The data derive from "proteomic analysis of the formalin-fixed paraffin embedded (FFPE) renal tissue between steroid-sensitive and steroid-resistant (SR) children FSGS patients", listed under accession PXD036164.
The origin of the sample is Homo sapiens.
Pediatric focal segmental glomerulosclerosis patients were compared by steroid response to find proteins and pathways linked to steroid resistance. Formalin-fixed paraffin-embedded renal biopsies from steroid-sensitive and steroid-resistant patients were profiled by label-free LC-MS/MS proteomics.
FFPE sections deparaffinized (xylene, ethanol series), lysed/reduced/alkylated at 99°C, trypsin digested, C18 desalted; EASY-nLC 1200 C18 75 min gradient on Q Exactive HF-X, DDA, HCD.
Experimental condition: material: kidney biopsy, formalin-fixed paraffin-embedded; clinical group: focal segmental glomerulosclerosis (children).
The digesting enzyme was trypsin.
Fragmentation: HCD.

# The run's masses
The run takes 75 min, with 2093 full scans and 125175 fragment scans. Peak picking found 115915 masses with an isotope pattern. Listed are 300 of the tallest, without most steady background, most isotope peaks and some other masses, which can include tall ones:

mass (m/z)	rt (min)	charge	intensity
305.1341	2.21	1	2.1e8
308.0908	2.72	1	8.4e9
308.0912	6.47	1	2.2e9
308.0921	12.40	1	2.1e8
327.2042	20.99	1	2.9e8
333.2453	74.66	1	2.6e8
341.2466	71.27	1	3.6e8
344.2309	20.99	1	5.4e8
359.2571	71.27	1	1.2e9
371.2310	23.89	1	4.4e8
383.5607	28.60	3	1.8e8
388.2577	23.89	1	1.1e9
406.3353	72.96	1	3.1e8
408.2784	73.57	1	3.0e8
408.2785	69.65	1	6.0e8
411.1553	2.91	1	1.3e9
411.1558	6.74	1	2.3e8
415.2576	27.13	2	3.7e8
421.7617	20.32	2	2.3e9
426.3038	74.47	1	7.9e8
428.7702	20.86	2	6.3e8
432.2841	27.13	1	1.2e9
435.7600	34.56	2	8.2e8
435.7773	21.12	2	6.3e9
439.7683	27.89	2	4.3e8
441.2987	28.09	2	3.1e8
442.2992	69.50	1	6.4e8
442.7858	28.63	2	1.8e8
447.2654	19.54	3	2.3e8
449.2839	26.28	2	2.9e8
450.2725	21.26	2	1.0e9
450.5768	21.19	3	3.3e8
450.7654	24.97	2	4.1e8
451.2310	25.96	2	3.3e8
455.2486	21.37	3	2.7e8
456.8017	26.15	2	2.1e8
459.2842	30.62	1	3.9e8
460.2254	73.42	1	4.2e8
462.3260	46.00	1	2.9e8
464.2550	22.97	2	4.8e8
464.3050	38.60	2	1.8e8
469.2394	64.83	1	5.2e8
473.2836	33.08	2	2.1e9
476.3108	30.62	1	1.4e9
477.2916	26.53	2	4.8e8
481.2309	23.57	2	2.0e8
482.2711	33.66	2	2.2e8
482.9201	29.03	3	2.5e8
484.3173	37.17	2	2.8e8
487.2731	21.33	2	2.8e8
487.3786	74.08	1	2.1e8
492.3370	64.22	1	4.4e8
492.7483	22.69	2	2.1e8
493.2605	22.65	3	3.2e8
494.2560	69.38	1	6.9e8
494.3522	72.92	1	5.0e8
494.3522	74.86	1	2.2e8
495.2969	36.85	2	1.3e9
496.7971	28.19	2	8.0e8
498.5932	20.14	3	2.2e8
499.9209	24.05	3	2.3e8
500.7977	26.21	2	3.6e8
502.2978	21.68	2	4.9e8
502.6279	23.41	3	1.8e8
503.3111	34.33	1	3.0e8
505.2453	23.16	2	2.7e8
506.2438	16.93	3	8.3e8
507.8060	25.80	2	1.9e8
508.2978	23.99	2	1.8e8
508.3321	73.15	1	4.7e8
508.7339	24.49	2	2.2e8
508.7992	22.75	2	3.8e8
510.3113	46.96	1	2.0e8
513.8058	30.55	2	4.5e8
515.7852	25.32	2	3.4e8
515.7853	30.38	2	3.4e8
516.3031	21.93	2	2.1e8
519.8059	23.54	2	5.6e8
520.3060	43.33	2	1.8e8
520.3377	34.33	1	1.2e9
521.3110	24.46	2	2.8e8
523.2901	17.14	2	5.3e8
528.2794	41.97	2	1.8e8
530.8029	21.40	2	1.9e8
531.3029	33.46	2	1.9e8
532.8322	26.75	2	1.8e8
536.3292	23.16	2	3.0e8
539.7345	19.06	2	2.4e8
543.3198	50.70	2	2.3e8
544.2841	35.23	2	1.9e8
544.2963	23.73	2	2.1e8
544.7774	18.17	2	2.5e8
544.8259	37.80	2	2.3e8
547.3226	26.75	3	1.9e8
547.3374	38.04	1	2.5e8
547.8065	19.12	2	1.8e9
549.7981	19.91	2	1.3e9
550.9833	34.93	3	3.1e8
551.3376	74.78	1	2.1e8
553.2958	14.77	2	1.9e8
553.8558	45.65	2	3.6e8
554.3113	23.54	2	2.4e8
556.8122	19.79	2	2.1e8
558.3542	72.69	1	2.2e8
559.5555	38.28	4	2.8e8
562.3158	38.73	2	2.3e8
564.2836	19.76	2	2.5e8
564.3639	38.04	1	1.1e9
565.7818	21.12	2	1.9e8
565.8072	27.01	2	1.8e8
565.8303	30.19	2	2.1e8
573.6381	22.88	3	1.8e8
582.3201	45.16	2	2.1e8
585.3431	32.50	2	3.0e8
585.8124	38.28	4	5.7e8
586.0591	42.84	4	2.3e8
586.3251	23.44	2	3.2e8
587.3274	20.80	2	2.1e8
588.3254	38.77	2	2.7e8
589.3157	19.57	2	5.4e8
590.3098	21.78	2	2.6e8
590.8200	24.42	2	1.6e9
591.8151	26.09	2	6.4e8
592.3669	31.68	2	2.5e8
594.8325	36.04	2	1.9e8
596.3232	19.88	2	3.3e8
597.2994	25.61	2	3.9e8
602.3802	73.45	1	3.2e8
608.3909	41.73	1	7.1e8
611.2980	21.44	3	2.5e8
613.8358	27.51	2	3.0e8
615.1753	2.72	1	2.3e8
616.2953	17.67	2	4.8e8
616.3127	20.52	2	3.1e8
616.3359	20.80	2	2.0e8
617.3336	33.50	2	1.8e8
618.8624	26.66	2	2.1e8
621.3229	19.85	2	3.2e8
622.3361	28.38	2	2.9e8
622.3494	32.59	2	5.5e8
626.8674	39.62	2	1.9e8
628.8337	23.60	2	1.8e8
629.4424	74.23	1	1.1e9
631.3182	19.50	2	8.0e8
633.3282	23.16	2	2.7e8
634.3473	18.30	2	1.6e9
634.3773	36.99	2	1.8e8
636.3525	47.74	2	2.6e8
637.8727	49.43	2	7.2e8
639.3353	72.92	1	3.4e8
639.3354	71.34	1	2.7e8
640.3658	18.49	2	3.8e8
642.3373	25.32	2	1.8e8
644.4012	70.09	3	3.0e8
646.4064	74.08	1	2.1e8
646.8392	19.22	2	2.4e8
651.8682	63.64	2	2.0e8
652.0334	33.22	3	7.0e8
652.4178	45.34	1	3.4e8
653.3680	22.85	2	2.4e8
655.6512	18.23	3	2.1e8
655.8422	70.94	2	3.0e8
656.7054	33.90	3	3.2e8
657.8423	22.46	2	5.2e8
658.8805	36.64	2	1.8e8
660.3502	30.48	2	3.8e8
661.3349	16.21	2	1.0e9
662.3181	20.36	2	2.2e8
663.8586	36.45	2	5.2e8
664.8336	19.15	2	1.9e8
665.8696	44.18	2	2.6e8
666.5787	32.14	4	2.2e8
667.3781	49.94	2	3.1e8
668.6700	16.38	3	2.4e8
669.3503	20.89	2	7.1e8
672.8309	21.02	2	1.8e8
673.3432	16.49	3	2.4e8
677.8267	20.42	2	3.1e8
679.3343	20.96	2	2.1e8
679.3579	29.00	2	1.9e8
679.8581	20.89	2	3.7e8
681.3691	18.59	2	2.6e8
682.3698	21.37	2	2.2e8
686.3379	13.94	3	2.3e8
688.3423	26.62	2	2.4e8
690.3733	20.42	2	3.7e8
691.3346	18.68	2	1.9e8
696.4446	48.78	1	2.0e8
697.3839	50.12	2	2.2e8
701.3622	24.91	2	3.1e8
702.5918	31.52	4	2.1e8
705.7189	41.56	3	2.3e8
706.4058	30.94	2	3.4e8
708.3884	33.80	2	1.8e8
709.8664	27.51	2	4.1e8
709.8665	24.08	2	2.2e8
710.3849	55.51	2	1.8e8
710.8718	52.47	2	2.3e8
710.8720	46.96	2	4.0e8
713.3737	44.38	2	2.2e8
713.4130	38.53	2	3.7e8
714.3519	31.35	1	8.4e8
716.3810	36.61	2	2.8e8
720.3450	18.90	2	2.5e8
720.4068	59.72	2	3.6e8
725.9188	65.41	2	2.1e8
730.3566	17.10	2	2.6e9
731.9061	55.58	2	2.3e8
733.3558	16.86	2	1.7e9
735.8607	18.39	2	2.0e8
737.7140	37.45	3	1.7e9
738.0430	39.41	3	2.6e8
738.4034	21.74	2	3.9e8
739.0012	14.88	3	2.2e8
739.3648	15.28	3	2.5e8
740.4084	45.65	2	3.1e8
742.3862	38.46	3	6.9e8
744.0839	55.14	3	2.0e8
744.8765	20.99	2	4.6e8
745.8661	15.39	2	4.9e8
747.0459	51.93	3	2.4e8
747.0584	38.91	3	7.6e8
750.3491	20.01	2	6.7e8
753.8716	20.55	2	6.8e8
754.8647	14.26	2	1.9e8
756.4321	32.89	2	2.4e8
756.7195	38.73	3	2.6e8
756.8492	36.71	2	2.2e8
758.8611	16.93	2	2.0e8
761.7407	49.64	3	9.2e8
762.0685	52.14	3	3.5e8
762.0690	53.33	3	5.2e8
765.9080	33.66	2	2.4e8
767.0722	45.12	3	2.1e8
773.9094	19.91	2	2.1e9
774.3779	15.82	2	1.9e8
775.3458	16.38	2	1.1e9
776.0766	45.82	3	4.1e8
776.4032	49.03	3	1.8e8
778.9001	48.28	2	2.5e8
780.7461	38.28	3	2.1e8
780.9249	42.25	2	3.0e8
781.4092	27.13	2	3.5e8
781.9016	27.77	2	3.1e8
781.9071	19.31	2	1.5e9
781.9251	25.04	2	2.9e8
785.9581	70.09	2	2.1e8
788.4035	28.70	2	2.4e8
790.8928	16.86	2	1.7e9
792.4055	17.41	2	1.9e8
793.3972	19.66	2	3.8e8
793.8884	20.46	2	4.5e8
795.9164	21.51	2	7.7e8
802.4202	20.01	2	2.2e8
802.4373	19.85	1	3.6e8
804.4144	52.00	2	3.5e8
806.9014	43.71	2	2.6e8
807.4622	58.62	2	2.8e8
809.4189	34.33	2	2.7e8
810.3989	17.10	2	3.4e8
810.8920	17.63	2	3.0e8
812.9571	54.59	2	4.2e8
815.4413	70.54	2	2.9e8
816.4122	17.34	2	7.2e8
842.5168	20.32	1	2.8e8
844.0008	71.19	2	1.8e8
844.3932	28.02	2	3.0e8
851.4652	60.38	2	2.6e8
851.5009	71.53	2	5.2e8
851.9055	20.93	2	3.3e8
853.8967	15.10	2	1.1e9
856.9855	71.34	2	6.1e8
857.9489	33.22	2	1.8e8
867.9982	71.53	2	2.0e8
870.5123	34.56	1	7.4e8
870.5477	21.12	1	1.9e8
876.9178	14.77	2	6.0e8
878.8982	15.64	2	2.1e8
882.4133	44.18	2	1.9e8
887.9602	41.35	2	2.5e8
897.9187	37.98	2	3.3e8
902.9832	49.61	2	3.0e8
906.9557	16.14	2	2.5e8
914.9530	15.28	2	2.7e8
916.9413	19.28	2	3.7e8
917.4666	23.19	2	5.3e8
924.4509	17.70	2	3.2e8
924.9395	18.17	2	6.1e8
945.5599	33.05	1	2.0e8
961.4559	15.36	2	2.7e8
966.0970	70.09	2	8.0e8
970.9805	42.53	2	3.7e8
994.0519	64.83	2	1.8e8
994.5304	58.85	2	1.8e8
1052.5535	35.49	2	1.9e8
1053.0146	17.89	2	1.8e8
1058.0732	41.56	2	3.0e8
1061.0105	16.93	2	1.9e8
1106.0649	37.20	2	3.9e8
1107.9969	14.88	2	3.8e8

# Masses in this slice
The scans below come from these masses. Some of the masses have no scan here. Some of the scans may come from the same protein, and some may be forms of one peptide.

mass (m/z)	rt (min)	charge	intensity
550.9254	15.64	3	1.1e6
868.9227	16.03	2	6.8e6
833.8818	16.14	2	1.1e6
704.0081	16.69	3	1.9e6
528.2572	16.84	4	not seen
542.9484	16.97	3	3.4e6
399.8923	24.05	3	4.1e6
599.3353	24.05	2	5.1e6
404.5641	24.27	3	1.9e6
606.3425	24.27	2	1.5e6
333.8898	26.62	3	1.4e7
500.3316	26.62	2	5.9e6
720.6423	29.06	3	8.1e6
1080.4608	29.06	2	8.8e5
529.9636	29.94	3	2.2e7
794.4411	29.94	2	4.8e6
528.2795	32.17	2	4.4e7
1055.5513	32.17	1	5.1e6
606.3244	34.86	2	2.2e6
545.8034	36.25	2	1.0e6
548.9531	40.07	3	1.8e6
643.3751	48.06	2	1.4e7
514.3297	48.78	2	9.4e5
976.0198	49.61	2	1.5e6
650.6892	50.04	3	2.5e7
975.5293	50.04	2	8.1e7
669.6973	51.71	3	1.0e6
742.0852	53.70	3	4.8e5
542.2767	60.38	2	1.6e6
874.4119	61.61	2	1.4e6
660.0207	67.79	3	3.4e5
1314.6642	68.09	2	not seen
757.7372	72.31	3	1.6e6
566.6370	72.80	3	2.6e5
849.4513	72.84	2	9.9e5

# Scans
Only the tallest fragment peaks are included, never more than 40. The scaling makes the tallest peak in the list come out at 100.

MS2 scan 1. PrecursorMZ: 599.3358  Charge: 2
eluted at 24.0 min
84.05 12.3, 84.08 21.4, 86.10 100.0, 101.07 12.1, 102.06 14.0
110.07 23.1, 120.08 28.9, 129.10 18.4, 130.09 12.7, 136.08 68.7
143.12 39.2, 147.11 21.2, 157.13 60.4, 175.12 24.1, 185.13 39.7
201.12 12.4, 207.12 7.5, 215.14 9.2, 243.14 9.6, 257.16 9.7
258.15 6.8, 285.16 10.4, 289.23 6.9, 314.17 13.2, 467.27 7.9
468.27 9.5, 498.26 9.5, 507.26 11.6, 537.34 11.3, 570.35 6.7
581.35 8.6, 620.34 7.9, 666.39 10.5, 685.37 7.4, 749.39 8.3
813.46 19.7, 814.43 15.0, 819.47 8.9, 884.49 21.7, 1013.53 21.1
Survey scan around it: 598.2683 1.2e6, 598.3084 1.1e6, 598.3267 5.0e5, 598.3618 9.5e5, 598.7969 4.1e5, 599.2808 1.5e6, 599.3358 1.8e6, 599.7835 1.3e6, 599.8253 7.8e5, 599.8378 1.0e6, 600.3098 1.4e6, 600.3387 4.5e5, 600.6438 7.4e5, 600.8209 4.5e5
Fragment assignments: 84.05 is imm E-H2O, 84.08 is imm K-NH3, 86.10 is imm L/I, 102.06 is imm E, 120.08 is imm F, 129.10 is y(1)-H2O, 130.09 is y(1)-NH3, 147.11 is y(1), 157.13 is a(2), 185.13 is b(2), 215.14 is internal-LE-CO, 243.14 is internal-LE, 289.23 is y(2), 314.17 is b(3), 498.26 is y(8)-H2O^2, 507.26 is y(8)^2, 537.34 is y(4), 666.39 is y(5), 813.46 is y(6), 884.49 is y(7), 1013.53 is y(8)
Best hit: ALEAFETFK(me)K
Match confidence: very likely, 90%
Also possible: n/a
From: Sorbitol dehydrogenase (SORD, Q00796)

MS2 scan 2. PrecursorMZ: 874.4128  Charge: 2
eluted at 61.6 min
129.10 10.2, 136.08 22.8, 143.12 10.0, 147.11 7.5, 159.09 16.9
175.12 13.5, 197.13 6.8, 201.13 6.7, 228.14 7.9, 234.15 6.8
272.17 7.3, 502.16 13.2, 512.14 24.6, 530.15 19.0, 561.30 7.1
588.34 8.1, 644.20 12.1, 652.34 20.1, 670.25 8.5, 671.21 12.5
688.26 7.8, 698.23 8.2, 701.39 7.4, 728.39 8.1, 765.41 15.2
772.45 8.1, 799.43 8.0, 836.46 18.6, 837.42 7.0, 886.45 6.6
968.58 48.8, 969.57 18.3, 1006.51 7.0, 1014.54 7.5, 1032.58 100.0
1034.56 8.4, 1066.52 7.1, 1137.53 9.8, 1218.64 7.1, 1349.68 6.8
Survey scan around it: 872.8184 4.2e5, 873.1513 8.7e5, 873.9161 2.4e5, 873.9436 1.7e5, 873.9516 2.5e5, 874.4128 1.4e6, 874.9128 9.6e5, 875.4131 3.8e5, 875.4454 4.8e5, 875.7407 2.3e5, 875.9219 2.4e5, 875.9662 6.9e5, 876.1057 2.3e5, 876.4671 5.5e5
Fragment assignments: 129.10 is y(1)-H2O, 136.08 is imm Y, 147.11 is y(1), 159.09 is imm W, 197.13 is internal-PV, 201.13 is internal-IS, 234.15 is y(2), 512.14 is b(4)-H2O, 530.15 is b(4), 588.34 is y(6)-CH4SO, 652.34 is y(6), 698.23 is b(5)-H2O, 765.41 is y(7), 836.46 is y(8), 968.58 is y(10)-CH4SO, 1032.58 is y(10)
Best hit: YC(triox)NTWPVAISM(ox)LASK
Match confidence: very likely, 85%
Also possible: n/a
From: Sorbitol dehydrogenase (SORD, Q00796)

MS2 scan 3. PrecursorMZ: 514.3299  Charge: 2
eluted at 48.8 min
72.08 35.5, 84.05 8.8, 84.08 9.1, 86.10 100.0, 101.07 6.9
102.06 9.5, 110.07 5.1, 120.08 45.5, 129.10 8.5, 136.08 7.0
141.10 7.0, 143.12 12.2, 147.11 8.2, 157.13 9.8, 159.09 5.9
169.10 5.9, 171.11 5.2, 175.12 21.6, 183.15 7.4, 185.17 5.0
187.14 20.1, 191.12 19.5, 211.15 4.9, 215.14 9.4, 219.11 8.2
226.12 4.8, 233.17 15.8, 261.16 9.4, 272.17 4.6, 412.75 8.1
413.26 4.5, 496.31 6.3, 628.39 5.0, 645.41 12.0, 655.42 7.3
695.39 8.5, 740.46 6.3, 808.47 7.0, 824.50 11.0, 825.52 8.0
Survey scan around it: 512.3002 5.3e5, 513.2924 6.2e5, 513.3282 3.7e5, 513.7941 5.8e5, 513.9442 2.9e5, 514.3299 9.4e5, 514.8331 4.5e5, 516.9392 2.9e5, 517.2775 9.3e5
Fragment assignments: none made
Best hit: no reliable match

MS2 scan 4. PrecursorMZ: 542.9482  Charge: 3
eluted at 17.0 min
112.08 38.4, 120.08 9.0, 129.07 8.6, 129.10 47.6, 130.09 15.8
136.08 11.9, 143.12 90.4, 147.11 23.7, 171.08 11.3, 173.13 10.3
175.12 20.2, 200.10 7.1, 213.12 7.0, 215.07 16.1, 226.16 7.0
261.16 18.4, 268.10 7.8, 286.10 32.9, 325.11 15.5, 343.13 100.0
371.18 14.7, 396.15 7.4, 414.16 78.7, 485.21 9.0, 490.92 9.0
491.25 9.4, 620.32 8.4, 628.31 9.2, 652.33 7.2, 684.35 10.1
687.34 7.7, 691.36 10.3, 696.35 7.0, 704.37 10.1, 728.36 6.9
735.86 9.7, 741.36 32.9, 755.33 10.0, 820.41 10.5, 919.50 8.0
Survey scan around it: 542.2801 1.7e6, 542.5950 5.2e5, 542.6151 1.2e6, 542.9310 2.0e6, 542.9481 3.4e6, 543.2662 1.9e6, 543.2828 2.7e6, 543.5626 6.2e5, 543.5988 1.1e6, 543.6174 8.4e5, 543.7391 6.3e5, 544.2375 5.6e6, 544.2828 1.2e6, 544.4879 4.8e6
Fragment assignments: 129.10 is a(1), 130.09 is y(1)-NH3, 147.11 is y(1), 226.16 is a(2), 620.32 is y(6), 687.34 is y(13)^2, 691.36 is y(7), 735.86 is y(14)^2, 820.41 is y(8)
Best hit: K(fo)PM(ox)VLGHEASGTVEK
Match confidence: long shot, 35%
Also possible: n/a
From: Sorbitol dehydrogenase (SORD, Q00796), if the peptide is right

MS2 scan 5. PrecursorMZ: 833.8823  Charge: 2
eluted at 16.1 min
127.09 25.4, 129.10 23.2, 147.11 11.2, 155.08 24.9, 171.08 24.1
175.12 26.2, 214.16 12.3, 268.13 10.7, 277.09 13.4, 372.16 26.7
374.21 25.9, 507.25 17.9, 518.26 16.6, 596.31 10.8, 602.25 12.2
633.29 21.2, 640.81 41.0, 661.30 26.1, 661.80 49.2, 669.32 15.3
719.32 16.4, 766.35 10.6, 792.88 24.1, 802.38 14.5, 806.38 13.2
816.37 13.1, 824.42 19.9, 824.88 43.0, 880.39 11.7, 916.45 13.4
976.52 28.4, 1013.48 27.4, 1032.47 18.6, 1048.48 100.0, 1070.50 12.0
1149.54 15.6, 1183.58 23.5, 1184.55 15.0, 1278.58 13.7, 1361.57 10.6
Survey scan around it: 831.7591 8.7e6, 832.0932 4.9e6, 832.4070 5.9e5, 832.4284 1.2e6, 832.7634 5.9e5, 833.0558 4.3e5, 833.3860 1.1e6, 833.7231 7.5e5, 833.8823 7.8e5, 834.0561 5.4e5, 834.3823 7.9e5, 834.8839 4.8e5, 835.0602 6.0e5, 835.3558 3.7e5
Fragment assignments: 175.12 is y(1), 214.16 is a(2), 372.16 is b(3)-NH3, 602.25 is b(5)-NH3, 766.35 is y(6), 824.88 is precursor-H2O^2, 880.39 is y(7), 1048.48 is y(9), 1149.54 is y(10), 1278.58 is y(11)
Best hit: QLM(ox)ETPANEM(diox)TPTR
Match confidence: toss-up, 40%
Also possible: n/a
From: Cytosol aminopeptidase (LAP3, P28838), if the peptide is right

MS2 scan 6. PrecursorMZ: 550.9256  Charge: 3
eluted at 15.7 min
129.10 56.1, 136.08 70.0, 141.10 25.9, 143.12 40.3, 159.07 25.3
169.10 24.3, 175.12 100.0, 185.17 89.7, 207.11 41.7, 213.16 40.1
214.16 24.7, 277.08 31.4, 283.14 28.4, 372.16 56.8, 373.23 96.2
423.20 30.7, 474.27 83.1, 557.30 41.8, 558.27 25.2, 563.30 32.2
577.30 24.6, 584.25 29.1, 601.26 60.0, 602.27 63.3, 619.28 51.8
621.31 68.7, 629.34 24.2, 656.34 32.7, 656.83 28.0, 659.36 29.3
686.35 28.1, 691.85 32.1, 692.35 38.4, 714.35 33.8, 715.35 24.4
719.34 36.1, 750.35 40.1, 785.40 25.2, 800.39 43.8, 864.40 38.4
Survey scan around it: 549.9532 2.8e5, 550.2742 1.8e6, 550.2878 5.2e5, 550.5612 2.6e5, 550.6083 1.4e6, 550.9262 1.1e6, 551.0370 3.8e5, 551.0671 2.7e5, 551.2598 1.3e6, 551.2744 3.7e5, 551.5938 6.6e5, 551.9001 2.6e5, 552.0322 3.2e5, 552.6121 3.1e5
Fragment assignments: 175.12 is y(1), 214.16 is a(2), 283.14 is internal-PAN, 372.16 is b(3)-NH3, 373.23 is y(3), 474.27 is y(4), 558.27 is y(10)-H2O^2, 601.26 is b(5)-H2O, 619.28 is b(5), 621.31 is y(5), 686.35 is y(6)-CH4SO, 750.35 is y(6), 800.39 is y(7)-CH4SO, 864.40 is y(7)
Best hit: QLM(ox)ETPANEM(ox)TPTR
Match confidence: near certain, 99%
Also possible: n/a
From: Cytosol aminopeptidase (LAP3, P28838)

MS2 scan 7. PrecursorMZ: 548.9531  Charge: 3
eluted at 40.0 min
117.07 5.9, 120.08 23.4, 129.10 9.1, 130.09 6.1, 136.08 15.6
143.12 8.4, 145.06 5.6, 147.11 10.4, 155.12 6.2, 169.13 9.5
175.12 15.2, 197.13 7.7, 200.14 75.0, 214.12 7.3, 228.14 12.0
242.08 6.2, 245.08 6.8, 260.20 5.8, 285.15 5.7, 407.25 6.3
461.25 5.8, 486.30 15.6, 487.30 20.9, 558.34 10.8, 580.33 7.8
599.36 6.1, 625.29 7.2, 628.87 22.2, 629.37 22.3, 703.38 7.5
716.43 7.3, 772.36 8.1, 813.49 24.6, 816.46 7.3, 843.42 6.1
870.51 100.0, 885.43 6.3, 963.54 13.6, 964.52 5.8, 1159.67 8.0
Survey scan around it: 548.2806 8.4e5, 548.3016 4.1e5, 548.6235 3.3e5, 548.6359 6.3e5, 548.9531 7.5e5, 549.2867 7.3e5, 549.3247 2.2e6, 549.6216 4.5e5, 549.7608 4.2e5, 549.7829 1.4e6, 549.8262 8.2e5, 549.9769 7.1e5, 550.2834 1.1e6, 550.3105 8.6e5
Fragment assignments: 117.07 is a(2), 120.08 is imm F, 129.10 is y(1)-H2O, 130.09 is y(1)-NH3, 136.08 is imm Y, 145.06 is b(2), 147.11 is y(1), 242.08 is b(3)-H2O, 580.33 is y(9)^2, 628.87 is y(10)^2, 629.37 is y(10)^2 iso1, 703.38 is y(5), 816.46 is y(6), 963.54 is y(7), 1159.67 is y(9)
Best hit: GSDEPPVFLE(me)IHYK
Match confidence: toss-up, 45%
Also possible: n/a
From: Cytosol aminopeptidase (LAP3, P28838), if the peptide is right

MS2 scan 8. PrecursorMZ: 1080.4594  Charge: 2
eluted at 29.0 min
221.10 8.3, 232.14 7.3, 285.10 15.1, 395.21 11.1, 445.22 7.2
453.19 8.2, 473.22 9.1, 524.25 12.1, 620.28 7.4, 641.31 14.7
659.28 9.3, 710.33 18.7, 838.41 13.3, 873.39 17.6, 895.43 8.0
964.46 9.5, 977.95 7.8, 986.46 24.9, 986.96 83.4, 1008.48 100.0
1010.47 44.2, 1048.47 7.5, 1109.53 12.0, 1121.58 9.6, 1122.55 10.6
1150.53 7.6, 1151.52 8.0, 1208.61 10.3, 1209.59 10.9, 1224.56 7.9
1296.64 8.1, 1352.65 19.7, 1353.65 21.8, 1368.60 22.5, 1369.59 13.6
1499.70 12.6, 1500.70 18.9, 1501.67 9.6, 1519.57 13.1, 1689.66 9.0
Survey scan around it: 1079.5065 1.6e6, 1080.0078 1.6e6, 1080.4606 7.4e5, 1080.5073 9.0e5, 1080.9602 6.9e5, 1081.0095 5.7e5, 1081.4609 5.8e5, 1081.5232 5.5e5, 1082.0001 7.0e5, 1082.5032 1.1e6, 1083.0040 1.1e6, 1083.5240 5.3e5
Fragment assignments: 221.10 is b(2)-CH4SO, 232.14 is y(2), 285.10 is b(2), 395.21 is y(3), 453.19 is b(4)-H2O, 524.25 is y(4), 641.31 is b(6), 710.33 is y(5), 873.39 is y(6), 1010.47 is y(7), 1109.53 is y(8), 1224.56 is y(9), 1368.60 is y(11), 1519.57 is y(12)
Best hit: M(ox)HSVGIC(triox)GSDVHYWEYGR
Match confidence: very likely, 90%
Also possible: n/a
From: Sorbitol dehydrogenase (SORD, Q00796)

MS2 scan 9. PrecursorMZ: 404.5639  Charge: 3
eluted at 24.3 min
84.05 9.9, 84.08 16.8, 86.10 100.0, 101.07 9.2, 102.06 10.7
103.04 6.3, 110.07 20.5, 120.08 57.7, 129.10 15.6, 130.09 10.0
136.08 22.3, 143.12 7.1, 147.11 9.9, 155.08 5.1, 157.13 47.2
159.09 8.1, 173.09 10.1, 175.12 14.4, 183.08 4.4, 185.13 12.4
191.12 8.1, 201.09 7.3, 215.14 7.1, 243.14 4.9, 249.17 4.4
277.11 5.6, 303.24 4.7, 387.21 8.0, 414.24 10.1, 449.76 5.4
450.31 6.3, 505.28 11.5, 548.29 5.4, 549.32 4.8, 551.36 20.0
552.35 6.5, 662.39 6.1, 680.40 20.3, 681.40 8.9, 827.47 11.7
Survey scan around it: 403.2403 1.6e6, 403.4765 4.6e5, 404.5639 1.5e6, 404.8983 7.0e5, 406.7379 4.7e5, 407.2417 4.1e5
Against scan 1, this peptide measures about 14.01 Da heavier. Shared peaks include scan 1's b(2) and y(1). Moved by the same mass: that scan's y(2) to 303.24, y(4) to 551.36, y(5) to 680.40, y(6) to 827.47.
Fragment assignments: 84.05 is imm E-H2O, 84.08 is imm K-NH3, 86.10 is imm L/I, 102.06 is imm E, 120.08 is imm F, 129.10 is y(1)-H2O, 130.09 is y(1)-NH3, 147.11 is y(1), 157.13 is a(2), 173.09 is internal-EA-CO, 183.08 is internal-EA-H2O, 185.13 is b(2), 201.09 is internal-EA, 215.14 is internal-LE-CO, 243.14 is internal-LE, 303.24 is y(2), 414.24 is y(6)^2, 449.76 is y(7)^2, 450.31 is y(3), 505.28 is y(8)-H2O^2, 551.36 is y(4), 662.39 is y(5)-H2O, 680.40 is y(5), 827.47 is y(6)
Best hit: ALEAFETFK(me2)K
Match confidence: very likely, 90%
Also possible: n/a
From: Sorbitol dehydrogenase (SORD, Q00796)

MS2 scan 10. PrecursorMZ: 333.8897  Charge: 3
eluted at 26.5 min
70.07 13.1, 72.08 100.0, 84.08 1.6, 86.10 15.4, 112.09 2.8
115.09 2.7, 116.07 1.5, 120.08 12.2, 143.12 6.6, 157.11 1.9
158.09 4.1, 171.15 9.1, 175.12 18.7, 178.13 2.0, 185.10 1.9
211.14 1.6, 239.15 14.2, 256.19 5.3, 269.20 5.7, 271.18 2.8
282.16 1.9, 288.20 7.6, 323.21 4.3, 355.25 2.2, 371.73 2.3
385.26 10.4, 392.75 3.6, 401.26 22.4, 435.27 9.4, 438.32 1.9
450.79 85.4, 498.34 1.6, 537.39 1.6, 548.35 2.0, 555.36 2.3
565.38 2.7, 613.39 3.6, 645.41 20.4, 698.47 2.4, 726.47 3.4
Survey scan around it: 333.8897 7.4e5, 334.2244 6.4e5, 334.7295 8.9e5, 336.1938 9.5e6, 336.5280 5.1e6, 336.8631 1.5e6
Fragment assignments: 70.07 is imm P, 72.08 is imm V, 86.10 is imm L/I, 112.09 is imm R-NH3, 120.08 is imm F, 157.11 is y(1)-H2O, 158.09 is y(1)-NH3, 171.15 is a(2), 175.12 is y(1), 178.13 is b(3)^2, 211.14 is internal-PL, 271.18 is y(2)-NH3, 288.20 is y(2), 323.21 is y(5)^2, 355.25 is b(3), 392.75 is y(6)-NH3^2, 401.26 is y(6)^2, 435.27 is y(3), 450.79 is y(7)^2, 548.35 is y(4), 565.38 is b(5), 645.41 is y(5)
Best hit: VVRPLFLR
Match confidence: near certain, 99%
Also possible: n/a
From: Receptor expression-enhancing protein 6 (REEP6, Q96HR9)

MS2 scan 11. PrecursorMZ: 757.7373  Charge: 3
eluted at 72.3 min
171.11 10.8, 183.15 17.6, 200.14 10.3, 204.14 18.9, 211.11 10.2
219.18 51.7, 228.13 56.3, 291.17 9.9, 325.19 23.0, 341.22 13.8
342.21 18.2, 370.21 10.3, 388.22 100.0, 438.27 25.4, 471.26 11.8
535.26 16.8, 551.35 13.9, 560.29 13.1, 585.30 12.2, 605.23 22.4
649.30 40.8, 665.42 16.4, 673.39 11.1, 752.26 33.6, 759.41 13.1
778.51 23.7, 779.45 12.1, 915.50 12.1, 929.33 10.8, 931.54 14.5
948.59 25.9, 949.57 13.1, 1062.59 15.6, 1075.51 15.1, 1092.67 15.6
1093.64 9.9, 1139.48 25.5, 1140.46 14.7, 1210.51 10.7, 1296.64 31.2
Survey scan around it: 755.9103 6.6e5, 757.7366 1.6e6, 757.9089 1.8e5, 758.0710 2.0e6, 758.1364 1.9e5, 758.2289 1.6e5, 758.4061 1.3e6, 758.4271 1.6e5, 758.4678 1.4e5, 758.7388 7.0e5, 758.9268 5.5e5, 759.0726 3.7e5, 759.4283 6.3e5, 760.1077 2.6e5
Fragment assignments: 171.11 is internal-IG, 200.14 is a(2), 204.14 is y(2), 211.11 is b(2)-NH3, 228.13 is b(2), 291.17 is y(3), 325.19 is internal-NLP, 341.22 is b(3), 370.21 is y(4)-H2O, 388.22 is y(4), 438.27 is b(4), 471.26 is y(5)-CH4SO, 535.26 is y(5), 551.35 is b(5), 605.23 is internal-PLC(triox)EN, 649.30 is y(6), 752.26 is internal-PLC(triox)ENM(ox), 929.33 is y(8), 948.59 is b(9), 1139.48 is y(10), 1210.51 is y(11)
Best hit: LNLPINIIGLAPLC(triox)ENM(ox)PSGK
Match confidence: very likely, 85%
Also possible: n/a
From: Cytosol aminopeptidase (LAP3, P28838)

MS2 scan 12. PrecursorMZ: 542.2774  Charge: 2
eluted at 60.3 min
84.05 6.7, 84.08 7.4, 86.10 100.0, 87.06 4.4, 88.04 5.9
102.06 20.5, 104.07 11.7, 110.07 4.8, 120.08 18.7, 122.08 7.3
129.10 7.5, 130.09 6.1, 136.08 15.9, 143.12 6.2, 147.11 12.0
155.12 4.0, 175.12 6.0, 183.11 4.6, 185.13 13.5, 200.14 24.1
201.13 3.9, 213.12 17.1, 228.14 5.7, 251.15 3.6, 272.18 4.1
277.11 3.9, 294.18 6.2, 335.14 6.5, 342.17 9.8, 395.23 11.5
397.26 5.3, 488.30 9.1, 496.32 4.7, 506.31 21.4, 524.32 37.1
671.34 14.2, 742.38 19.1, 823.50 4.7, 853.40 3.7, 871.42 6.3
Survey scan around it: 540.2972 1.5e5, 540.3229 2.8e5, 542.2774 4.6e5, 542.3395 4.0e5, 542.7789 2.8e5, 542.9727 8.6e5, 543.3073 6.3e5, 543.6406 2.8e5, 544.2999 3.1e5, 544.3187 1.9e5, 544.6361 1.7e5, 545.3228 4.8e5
Fragment assignments: 84.05 is imm E-H2O, 84.08 is imm K-NH3, 86.10 is imm L/I, 102.06 is imm E, 120.08 is imm F, 129.10 is y(1)-H2O, 130.09 is y(1)-NH3, 147.11 is y(1), 185.13 is a(2), 213.12 is b(2), 294.18 is y(2), 342.17 is b(3), 395.23 is y(3), 671.34 is y(5), 742.38 is y(6), 853.40 is y(7)-H2O, 871.42 is y(7)
Best hit: (fo)-ALEAFETFK
Match confidence: likely, 80%
Also possible: n/a
From: Sorbitol dehydrogenase (SORD, Q00796), if the peptide is right

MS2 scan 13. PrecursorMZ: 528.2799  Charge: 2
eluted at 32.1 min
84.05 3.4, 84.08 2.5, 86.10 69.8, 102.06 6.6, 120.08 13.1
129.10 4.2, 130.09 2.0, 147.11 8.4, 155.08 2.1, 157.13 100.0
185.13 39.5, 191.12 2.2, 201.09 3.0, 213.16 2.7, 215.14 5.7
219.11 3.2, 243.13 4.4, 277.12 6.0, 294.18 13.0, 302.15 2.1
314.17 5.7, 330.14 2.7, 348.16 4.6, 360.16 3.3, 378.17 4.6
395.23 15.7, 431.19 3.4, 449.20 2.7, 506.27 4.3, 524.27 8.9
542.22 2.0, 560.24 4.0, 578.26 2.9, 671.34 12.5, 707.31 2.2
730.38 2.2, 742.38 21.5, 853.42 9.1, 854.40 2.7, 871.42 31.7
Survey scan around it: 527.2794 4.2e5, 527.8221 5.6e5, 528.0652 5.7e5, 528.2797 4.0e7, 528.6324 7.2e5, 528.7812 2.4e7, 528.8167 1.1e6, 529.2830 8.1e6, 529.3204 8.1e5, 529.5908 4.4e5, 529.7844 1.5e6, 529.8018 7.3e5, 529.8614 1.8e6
Relative to scan 1, the neutral mass is about 142.11 Da lighter. The peaks in common include scan 1's b(2), b(3) and y(1). Shifted by that mass: scan 1's y(4) to 395.23 (y(3) here), y(5) to 524.27 (y(4) here), y(6) to 671.34 (y(5) here), y(7) to 742.38 (y(6) here), y(8) to 871.42 (y(7) here).
Fragment assignments: 84.05 is imm E-H2O, 84.08 is imm K-NH3, 86.10 is imm L/I, 102.06 is imm E, 120.08 is imm F, 129.10 is y(1)-H2O, 130.09 is y(1)-NH3, 147.11 is y(1), 157.13 is a(2), 185.13 is b(2), 191.12 is internal-AF-CO, 201.09 is internal-EA, 219.11 is internal-AF, 277.12 is internal-FE, 294.18 is y(2), 314.17 is b(3), 348.16 is internal-EAF, 360.16 is internal-FET-H2O, 378.17 is internal-FET, 395.23 is y(3), 449.20 is internal-AFET, 506.27 is y(4)-H2O, 524.27 is y(4), 671.34 is y(5), 742.38 is y(6), 853.42 is y(7)-H2O, 854.40 is y(7)-NH3, 871.42 is y(7)
Best hit: ALEAFETFK
Match confidence: near certain, 99%
Also possible: n/a
From: Sorbitol dehydrogenase (SORD, Q00796)

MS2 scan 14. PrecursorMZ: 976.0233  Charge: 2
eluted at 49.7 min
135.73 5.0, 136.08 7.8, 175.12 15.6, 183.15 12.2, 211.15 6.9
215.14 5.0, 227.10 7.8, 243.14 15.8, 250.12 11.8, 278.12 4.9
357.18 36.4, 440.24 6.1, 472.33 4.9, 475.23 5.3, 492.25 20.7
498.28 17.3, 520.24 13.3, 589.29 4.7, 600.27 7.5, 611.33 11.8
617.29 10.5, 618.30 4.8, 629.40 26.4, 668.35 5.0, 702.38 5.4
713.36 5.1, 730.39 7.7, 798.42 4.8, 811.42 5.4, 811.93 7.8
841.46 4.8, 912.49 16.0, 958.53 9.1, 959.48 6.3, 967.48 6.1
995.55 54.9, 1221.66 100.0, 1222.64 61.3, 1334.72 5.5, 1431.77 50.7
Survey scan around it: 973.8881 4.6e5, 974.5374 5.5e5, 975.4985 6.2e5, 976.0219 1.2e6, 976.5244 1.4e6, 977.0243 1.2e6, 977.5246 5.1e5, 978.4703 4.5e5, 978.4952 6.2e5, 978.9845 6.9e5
Fragment assignments: 136.08 is imm Y, 175.12 is y(1), 183.15 is internal-PI-CO, 211.15 is internal-PI, 215.14 is a(2), 227.10 is internal-PE, 243.14 is b(2), 250.12 is internal-NY-CO, 278.12 is internal-NY, 357.18 is b(3), 492.25 is a(4), 498.28 is y(9)^2, 520.24 is b(4), 600.27 is b(5)-NH3, 611.33 is y(11)^2, 617.29 is b(5), 629.40 is y(5), 702.38 is a(6), 713.36 is b(6)-NH3, 730.39 is b(6), 995.55 is y(9), 1221.66 is y(11), 1334.72 is y(12), 1431.77 is y(13)
Best hit: LENYPIPEPGPN(deam)EVLLR
Match confidence: near certain, 98%
Also possible: n/a
From: Sorbitol dehydrogenase (SORD, Q00796)

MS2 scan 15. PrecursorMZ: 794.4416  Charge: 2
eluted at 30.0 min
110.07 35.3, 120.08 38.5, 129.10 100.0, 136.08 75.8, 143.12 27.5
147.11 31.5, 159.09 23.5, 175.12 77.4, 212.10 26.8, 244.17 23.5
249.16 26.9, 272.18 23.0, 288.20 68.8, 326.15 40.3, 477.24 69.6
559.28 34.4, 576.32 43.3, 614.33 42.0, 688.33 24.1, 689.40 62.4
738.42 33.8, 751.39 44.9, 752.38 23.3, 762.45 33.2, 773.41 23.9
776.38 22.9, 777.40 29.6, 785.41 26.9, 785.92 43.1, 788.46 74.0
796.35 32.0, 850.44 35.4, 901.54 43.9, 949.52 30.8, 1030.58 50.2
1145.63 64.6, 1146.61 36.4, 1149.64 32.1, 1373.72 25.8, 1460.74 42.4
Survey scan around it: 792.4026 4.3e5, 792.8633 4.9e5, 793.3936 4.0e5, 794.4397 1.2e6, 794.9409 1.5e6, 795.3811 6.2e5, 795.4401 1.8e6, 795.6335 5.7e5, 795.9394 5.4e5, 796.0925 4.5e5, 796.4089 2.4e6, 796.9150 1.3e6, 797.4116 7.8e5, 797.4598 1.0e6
Fragment assignments: 110.07 is imm H, 175.12 is y(1), 212.10 is b(2), 288.20 is y(2), 326.15 is b(3), 614.33 is y(6), 738.42 is b(7), 751.39 is y(7), 785.92 is precursor-NH3^2, 949.52 is y(9), 1149.64 is y(11)
Best hit: PNNLSLVVHGPGDLR
Match confidence: near certain, 99%
Also possible: n/a
From: Sorbitol dehydrogenase (SORD, Q00796)

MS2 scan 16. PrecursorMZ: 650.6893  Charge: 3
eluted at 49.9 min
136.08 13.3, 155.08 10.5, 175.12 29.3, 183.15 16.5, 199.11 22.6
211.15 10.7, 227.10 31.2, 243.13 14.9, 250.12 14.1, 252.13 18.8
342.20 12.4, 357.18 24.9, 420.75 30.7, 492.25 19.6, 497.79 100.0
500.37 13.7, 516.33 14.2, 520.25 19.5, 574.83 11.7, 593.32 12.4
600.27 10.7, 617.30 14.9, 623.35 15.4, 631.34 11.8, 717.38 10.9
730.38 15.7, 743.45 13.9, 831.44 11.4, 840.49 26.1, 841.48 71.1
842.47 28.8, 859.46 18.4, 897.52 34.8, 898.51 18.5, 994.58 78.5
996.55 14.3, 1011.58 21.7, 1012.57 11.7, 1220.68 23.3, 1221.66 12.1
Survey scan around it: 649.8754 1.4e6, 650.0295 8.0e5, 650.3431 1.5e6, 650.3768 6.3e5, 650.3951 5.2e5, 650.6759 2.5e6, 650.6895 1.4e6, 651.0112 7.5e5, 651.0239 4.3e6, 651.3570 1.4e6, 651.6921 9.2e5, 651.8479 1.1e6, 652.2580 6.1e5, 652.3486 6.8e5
Compared with scan 14, this peptide measures about 0.99 Da lighter. Recurring here: scan 14's b(2), b(3), b(4), b(5), b(6) and y(1). Shifted by that mass, divided by the ion's charge: that scan's y(9) to 994.58, y(9)^2 to 497.79, y(11) to 1220.68.
Fragment assignments: 136.08 is imm Y, 155.08 is internal-PG, 175.12 is y(1), 183.15 is internal-PI-CO, 199.11 is internal-PE-CO, 211.15 is internal-PI, 227.10 is internal-PE, 243.13 is b(2), 252.13 is internal-PGP, 342.20 is internal-EVL, 357.18 is b(3), 420.75 is y(7)^2, 492.25 is a(4), 497.79 is y(9)^2, 500.37 is y(4), 520.25 is b(4), 600.27 is b(5)-NH3, 617.30 is b(5), 730.38 is b(6), 743.45 is y(6), 840.49 is y(7), 897.52 is y(8), 994.58 is y(9), 1220.68 is y(11)
Best hit: LENYPIPEPGPNEVLLR
Match confidence: near certain, 99%
Also possible: n/a
From: Sorbitol dehydrogenase (SORD, Q00796)

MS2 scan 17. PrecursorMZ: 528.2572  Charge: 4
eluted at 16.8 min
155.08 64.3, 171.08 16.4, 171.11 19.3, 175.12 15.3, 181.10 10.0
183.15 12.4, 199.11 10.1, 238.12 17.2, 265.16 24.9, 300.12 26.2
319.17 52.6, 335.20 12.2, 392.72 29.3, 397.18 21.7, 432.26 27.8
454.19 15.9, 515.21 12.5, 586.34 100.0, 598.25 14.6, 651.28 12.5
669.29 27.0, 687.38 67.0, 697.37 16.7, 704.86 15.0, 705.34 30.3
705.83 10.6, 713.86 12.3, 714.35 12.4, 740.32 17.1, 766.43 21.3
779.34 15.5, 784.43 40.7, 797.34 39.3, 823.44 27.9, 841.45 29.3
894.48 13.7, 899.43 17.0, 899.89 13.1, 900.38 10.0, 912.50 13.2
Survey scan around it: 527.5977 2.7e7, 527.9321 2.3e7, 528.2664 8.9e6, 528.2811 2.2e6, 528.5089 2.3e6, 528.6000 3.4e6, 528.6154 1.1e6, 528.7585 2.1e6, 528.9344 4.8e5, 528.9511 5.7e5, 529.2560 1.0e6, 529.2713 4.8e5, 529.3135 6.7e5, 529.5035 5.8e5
Fragment assignments: none made
Best hit: unknown

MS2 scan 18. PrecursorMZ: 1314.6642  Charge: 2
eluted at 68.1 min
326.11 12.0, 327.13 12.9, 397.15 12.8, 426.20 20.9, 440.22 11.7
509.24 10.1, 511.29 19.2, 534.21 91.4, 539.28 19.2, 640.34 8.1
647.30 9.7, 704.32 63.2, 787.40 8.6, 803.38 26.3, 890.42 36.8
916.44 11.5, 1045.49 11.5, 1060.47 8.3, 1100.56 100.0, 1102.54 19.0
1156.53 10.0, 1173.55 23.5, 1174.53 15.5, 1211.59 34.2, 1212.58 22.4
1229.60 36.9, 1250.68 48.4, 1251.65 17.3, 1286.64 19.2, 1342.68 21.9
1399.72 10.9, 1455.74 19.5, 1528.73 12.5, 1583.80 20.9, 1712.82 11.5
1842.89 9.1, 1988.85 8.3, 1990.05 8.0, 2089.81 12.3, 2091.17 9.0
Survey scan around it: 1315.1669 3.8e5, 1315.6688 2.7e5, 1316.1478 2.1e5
Fragment assignments: 326.11 is y(2), 397.15 is y(3), 426.20 is internal-PDNV, 440.22 is b(4), 511.29 is a(5), 534.21 is y(4), 539.28 is b(5), 640.34 is b(6), 647.30 is y(5), 704.32 is y(6), 787.40 is b(7), 803.38 is y(7), 890.42 is y(8), 916.44 is b(8), 1045.49 is b(9), 1100.56 is y(10), 1156.53 is b(11)-NH3, 1173.55 is b(11), 1211.59 is y(11)-H2O, 1212.58 is y(11)-NH3, 1229.60 is y(11), 1286.64 is b(12), 1342.68 is y(12), 1399.72 is b(13), 1455.74 is y(13), 1528.73 is b(14), 1583.80 is y(15)
Best hit: LPDNVTFEEGALIEPLSVGIHAC(triox)R
Match confidence: very likely, 85%
Also possible: n/a
From: Sorbitol dehydrogenase (SORD, Q00796)

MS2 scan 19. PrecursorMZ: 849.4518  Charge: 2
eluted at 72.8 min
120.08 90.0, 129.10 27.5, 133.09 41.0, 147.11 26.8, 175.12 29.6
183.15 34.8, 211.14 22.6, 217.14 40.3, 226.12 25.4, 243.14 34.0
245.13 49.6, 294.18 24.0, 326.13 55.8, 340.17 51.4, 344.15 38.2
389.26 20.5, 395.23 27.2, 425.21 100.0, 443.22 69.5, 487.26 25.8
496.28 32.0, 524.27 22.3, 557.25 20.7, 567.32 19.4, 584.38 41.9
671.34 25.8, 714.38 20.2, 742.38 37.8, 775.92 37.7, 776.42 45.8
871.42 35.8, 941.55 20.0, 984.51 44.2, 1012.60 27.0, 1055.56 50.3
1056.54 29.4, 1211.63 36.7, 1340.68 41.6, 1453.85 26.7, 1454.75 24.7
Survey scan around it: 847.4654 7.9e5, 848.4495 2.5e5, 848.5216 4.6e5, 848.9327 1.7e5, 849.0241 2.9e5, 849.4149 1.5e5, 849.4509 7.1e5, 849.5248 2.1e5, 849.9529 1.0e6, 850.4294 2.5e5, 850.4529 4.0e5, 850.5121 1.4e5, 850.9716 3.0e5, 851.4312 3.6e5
Relative to scan 13, the neutral mass is about 642.34 Da heavier. Shared peaks include that scan's y(1), y(2), y(3), y(4), y(5), y(6) and y(7).
Fragment assignments: 120.08 is imm F, 129.10 is y(1)-H2O, 147.11 is y(1), 183.15 is internal-PL-CO, 211.14 is internal-PL, 217.14 is a(2), 243.14 is internal-LE, 245.13 is b(2), 294.18 is y(2), 395.23 is y(3), 487.26 is b(4), 524.27 is y(4), 567.32 is internal-PLEK(fo)A, 671.34 is y(5), 714.38 is b(6), 742.38 is y(6), 775.92 is y(13)^2, 776.42 is y(13)^2 iso1, 871.42 is y(7), 984.51 is y(8), 1055.56 is y(9), 1211.63 is y(10), 1340.68 is y(11)
Best hit: FPLEK(fo)ALEAFETFK
Match confidence: very likely, 90%
Also possible: n/a
From: Sorbitol dehydrogenase (SORD, Q00796)

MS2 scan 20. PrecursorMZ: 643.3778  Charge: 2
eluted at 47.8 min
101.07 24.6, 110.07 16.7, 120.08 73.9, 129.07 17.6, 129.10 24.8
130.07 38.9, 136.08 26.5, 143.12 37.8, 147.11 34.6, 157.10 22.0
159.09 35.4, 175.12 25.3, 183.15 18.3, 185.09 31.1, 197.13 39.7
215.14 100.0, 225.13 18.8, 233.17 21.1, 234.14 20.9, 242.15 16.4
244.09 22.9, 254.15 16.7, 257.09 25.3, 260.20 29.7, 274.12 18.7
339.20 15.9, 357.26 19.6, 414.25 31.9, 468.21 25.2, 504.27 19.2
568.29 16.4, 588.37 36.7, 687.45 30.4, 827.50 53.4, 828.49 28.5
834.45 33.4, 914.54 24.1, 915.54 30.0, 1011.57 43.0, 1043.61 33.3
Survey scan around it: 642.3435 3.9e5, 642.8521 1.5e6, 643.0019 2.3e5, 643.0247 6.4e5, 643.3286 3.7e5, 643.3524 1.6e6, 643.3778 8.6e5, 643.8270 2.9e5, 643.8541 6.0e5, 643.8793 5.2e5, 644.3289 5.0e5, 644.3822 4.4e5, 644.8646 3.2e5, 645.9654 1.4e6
Fragment assignments: 101.07 is imm Q, 129.10 is y(1)-H2O, 147.11 is y(1), 215.14 is a(2), 225.13 is b(2)-H2O, 234.14 is y(2), 242.15 is internal-IGA, 244.09 is internal-GAD, 468.21 is b(5)-H2O, 588.37 is y(5), 687.45 is y(6), 915.54 is y(8), 1043.61 is y(10)
Best hit: EIGADLVLQISK
Match confidence: near certain, 99%
Also possible: n/a
From: Sorbitol dehydrogenase (SORD, Q00796)

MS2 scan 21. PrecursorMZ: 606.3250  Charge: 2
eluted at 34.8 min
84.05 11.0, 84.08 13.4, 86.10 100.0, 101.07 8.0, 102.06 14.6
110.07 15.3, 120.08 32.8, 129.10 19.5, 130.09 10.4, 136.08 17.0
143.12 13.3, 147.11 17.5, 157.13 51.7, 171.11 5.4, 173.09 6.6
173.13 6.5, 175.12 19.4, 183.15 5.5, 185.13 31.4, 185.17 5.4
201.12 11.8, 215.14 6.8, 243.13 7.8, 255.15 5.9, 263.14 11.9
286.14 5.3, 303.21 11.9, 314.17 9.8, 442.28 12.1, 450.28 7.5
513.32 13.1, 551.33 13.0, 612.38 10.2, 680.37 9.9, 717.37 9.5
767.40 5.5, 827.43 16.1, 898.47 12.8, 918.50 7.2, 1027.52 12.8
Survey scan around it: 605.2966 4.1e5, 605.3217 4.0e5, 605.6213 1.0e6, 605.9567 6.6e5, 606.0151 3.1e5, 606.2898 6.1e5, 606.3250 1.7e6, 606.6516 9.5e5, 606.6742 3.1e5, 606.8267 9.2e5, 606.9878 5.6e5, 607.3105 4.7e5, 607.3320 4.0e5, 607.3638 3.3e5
Compared with scan 1, this peptide measures about 13.98 Da heavier. The peaks in common include that scan's b(2), b(3) and y(1). Moved by the same mass: scan 1's y(2) to 303.21, y(4) to 551.33, y(5) to 680.37, y(6) to 827.43, y(7) to 898.47.
Fragment assignments: 84.05 is imm E-H2O, 84.08 is imm K-NH3, 86.10 is imm L/I, 102.06 is imm E, 120.08 is imm F, 129.10 is y(1)-H2O, 130.09 is y(1)-NH3, 147.11 is y(1), 157.13 is a(2), 185.13 is b(2), 215.14 is internal-LE-CO, 243.13 is internal-LE, 303.21 is y(2), 314.17 is b(3), 450.28 is y(3), 551.33 is y(4), 680.37 is y(5), 827.43 is y(6), 898.47 is y(7), 1027.52 is y(8)
Best hit: ALEAFETFK(fo)K
Match confidence: very likely, 90%
Also possible: n/a
From: Sorbitol dehydrogenase (SORD, Q00796)

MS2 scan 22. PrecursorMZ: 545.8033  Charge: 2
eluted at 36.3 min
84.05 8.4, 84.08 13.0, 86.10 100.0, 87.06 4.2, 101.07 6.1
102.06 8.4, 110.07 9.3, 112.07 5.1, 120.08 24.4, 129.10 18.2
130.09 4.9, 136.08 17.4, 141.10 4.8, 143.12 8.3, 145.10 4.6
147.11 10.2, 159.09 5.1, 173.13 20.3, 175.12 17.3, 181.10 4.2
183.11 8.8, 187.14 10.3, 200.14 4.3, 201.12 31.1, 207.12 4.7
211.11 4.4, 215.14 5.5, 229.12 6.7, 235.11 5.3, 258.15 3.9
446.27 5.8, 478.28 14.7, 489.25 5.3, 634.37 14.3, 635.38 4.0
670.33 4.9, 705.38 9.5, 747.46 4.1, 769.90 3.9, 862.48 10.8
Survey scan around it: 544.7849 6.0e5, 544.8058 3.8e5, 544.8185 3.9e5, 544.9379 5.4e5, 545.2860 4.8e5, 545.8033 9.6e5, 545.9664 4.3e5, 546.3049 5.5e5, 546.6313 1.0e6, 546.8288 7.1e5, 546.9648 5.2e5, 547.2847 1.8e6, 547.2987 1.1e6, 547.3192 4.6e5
Fragment assignments: 84.05 is imm E-H2O, 86.10 is imm L/I, 102.06 is a(1), 120.08 is imm F, 175.12 is y(1), 201.12 is a(2), 211.11 is b(2)-H2O, 229.12 is b(2), 478.28 is y(4), 634.37 is y(5), 747.46 is y(6), 862.48 is y(7)
Best hit: EVDIK(fo)GVFR
Match confidence: very likely, 90%
Also possible: n/a
From: Sorbitol dehydrogenase (SORD, Q00796)

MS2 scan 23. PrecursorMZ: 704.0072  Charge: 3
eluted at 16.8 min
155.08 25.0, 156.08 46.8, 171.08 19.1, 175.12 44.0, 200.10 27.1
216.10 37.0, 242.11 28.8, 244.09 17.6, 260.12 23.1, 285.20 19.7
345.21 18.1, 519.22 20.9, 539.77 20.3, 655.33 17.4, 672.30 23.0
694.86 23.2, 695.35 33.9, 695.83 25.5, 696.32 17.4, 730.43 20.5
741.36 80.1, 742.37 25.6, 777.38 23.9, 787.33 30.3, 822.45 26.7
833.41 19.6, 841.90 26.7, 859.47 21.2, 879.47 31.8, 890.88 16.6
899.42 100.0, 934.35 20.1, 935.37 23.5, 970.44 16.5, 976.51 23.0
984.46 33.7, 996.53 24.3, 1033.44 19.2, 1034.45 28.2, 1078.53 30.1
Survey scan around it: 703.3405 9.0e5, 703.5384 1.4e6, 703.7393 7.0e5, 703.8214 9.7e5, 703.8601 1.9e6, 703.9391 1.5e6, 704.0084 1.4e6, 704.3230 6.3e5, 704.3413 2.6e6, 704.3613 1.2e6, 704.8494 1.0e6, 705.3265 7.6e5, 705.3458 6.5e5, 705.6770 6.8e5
Fragment assignments: 175.12 is y(1), 200.10 is b(3), 730.43 is y(6), 777.38 is y(12)^2, 841.90 is y(13)^2, 859.47 is y(7), 890.88 is y(14)-NH3^2, 899.42 is y(14)^2, 984.46 is y(16)^2, 996.53 is y(8)
Best hit: AAGIDEQENWHEGK(me)ENIR
Match confidence: toss-up, 60%
Also possible: AAGIDEQENWHEGKE(me)NIR (long shot, 20%)
The doubt is over which residue is modified.
From: Cytosol aminopeptidase (LAP3, P28838)

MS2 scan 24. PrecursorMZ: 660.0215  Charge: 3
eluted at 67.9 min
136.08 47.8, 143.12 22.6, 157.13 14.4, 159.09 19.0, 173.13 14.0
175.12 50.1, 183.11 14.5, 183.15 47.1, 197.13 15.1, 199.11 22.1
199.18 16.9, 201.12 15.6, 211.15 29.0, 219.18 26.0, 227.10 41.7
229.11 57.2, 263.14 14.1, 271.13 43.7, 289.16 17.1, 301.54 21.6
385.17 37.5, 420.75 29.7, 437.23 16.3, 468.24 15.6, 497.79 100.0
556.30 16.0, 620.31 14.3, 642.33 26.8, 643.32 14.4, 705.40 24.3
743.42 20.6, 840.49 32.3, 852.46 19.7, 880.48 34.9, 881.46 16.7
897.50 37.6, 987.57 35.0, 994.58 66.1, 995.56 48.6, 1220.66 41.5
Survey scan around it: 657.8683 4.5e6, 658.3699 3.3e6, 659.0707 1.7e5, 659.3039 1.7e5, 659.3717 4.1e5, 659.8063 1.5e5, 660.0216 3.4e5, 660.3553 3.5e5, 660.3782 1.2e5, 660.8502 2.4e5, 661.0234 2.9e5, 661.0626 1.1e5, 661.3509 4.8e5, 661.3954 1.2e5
Fragment assignments: 136.08 is imm Y, 175.12 is y(1), 183.15 is internal-PI-CO, 199.11 is internal-PE-CO, 211.15 is internal-PI, 227.10 is internal-PE, 271.13 is b(2), 385.17 is b(3), 420.75 is y(7)^2, 497.79 is y(9)^2, 840.49 is y(7), 880.48 is y(8)-NH3, 897.50 is y(8), 994.58 is y(9), 1220.66 is y(11)
Best hit: (fo)-LENYPIPEPGPNEVLLR
Match confidence: long shot, 35%
Also possible: n/a
From: Sorbitol dehydrogenase (SORD, Q00796), if the peptide is right

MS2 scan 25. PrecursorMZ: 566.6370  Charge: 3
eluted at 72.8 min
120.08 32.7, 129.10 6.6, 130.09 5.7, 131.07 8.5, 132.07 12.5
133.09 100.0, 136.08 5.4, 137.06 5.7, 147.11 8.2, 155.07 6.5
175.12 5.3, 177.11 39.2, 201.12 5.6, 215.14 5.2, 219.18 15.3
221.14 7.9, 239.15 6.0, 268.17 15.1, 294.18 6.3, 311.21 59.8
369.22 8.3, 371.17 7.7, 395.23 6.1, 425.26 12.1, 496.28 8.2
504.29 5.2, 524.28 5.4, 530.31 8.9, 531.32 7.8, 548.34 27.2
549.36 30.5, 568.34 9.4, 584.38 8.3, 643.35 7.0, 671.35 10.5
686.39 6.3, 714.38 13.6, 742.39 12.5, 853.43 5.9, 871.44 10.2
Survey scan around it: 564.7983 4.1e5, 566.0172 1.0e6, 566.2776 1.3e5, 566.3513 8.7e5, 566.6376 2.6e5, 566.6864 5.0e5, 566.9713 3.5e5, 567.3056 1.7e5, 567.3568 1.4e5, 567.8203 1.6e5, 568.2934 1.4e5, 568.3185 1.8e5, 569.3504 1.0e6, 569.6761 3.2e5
Same neutral mass as scan 19, in a different charge state and at about the same time. A modification may sit on another residue here, which would move the fragments between the two sites. Shared peaks include scan 19's b(6), y(1), y(2), y(3), y(5) and y(6).
Fragment assignments: 120.08 is imm F, 129.10 is y(1)-H2O, 130.09 is y(1)-NH3, 147.11 is y(1), 294.18 is y(2), 395.23 is y(3), 643.35 is b(5), 671.35 is y(5), 686.39 is a(6), 714.38 is b(6), 742.39 is y(6)
Best hit: (fo)-FPLEKALEAFETFK
Match confidence: toss-up, 50%
Also possible: FPLEK(fo)ALEAFETFK (toss-up, 40%)
The doubt is over which residue is modified.
From: Sorbitol dehydrogenase (SORD, Q00796)

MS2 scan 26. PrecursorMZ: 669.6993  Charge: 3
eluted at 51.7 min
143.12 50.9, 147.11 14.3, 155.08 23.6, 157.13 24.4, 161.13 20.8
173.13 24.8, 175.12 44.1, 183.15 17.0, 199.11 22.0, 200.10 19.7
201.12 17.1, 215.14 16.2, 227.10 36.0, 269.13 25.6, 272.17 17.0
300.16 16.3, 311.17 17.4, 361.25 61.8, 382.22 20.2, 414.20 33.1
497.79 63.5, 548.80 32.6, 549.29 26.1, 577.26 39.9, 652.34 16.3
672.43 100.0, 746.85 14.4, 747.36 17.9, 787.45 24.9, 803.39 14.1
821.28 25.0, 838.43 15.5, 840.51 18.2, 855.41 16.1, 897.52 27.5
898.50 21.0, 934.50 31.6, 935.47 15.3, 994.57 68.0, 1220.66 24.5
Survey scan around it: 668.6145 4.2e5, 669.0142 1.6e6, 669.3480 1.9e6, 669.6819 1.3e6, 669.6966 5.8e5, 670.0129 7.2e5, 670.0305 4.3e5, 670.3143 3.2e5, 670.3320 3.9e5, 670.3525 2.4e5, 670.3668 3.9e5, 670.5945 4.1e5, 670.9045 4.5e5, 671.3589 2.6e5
Relative to scan 16, the neutral mass is about 57.03 Da heavier. Recurring here: scan 16's y(1), y(7), y(8), y(9) and y(9)^2. Shifted by that mass: scan 16's b(2) to 300.16, b(3) to 414.20, b(4) to 577.26.
Fragment assignments: 143.12 is a(1), 175.12 is y(1), 269.13 is internal-GPN, 300.16 is b(2), 414.20 is b(3), 497.79 is y(9)^2, 577.26 is b(4), 840.51 is y(7), 897.52 is y(8), 994.57 is y(9)
Best hit: (cam)-LENYPIPEPGPNEVLLR
Match confidence: likely, 65%
Also possible: LE(cam)NYPIPEPGPNEVLLR (long shot, 5%)
The doubt is over which residue is modified.
From: Sorbitol dehydrogenase (SORD, Q00796), if the peptide is right

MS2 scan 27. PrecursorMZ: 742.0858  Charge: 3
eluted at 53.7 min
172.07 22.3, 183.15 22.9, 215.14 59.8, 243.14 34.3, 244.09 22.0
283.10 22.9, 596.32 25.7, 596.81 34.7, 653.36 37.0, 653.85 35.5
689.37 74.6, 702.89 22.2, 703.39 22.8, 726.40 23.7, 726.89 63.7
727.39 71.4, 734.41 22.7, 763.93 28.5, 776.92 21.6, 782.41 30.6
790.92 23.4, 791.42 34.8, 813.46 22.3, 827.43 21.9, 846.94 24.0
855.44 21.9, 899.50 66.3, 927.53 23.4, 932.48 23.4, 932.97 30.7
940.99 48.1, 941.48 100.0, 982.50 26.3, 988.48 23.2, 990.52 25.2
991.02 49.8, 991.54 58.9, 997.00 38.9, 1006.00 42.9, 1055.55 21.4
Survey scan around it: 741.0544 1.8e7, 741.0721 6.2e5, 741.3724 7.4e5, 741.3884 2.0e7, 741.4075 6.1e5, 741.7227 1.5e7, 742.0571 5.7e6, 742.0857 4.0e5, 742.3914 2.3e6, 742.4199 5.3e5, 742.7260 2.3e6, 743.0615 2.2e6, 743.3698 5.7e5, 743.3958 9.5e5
Fragment assignments: 215.14 is a(2), 243.14 is b(2), 763.93 is y(13)^2, 782.41 is y(7)-H2O, 813.46 is y(14)^2, 927.53 is y(16)^2, 991.54 is y(18)^2
Best hit: EIGADLVLQISK(me2)ESPQEIAR
Match confidence: long shot, 25%
Also possible: n/a
From: Sorbitol dehydrogenase (SORD, Q00796), if the peptide is right

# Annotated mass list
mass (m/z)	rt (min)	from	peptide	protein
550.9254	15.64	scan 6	QLM(ox)ETPANEM(ox)TPTR	LAP3
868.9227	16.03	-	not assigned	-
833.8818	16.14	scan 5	QLM(ox)ETPANEM(diox)TPTR (only a guess)	LAP3, if the peptide is right
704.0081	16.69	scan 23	AAGIDEQENWHEGK(me)ENIR (site uncertain)	LAP3
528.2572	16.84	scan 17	not assigned	-
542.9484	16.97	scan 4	K(fo)PM(ox)VLGHEASGTVEK (only a guess)	SORD, if the peptide is right
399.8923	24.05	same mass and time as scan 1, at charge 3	ALEAFETFK(me)K	SORD
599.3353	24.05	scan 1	ALEAFETFK(me)K	SORD
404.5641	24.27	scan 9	ALEAFETFK(me2)K	SORD
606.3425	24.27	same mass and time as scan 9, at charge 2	ALEAFETFK(me2)K	SORD
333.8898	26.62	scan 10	VVRPLFLR	REEP6
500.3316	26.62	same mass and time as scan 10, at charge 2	VVRPLFLR	REEP6
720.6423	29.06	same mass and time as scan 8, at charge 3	M(ox)HSVGIC(triox)GSDVHYWEYGR	SORD
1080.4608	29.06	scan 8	M(ox)HSVGIC(triox)GSDVHYWEYGR	SORD
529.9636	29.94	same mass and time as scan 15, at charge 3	PNNLSLVVHGPGDLR	SORD
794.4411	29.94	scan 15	PNNLSLVVHGPGDLR	SORD
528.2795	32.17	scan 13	ALEAFETFK	SORD
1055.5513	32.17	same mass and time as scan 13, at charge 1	ALEAFETFK	SORD
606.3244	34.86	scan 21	ALEAFETFK(fo)K	SORD
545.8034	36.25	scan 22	EVDIK(fo)GVFR	SORD
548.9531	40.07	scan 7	GSDEPPVFLE(me)IHYK (only a guess)	LAP3, if the peptide is right
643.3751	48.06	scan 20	EIGADLVLQISK	SORD
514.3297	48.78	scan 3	not assigned	-
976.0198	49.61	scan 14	LENYPIPEPGPN(deam)EVLLR	SORD
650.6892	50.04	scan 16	LENYPIPEPGPNEVLLR	SORD
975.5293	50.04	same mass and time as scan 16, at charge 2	LENYPIPEPGPNEVLLR	SORD
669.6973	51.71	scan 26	(cam)-LENYPIPEPGPNEVLLR (uncertain)	SORD, if the peptide is right
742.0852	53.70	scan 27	EIGADLVLQISK(me2)ESPQEIAR (only a guess)	SORD, if the peptide is right
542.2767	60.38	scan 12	(fo)-ALEAFETFK (uncertain)	SORD, if the peptide is right
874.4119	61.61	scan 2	YC(triox)NTWPVAISM(ox)LASK	SORD
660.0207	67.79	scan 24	(fo)-LENYPIPEPGPNEVLLR (only a guess)	SORD, if the peptide is right
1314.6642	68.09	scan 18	LPDNVTFEEGALIEPLSVGIHAC(triox)R	SORD
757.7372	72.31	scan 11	LNLPINIIGLAPLC(triox)ENM(ox)PSGK	LAP3
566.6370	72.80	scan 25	(fo)-FPLEKALEAFETFK (site uncertain)	SORD
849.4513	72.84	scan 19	FPLEK(fo)ALEAFETFK	SORD

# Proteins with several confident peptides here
- Scans 1, 2, 8, 9, 13, 14, 15, 16, 18, 19, 20, 21, 22 and 25: 10 peptides of Sorbitol dehydrogenase (SORD, Q00796). These scans cover residues 7-56, 143-166, 215-226, 291-314 and 326-340 of its 357 residues. Scans 4, 12, 24, 26 and 27 may belong here too.
- Scans 6, 11 and 23: 3 peptides of Cytosol aminopeptidase (LAP3, P28838). These scans cover residues 105-122, 201-214 and 322-342 of its 519 residues. Scans 5 and 7 may belong here too.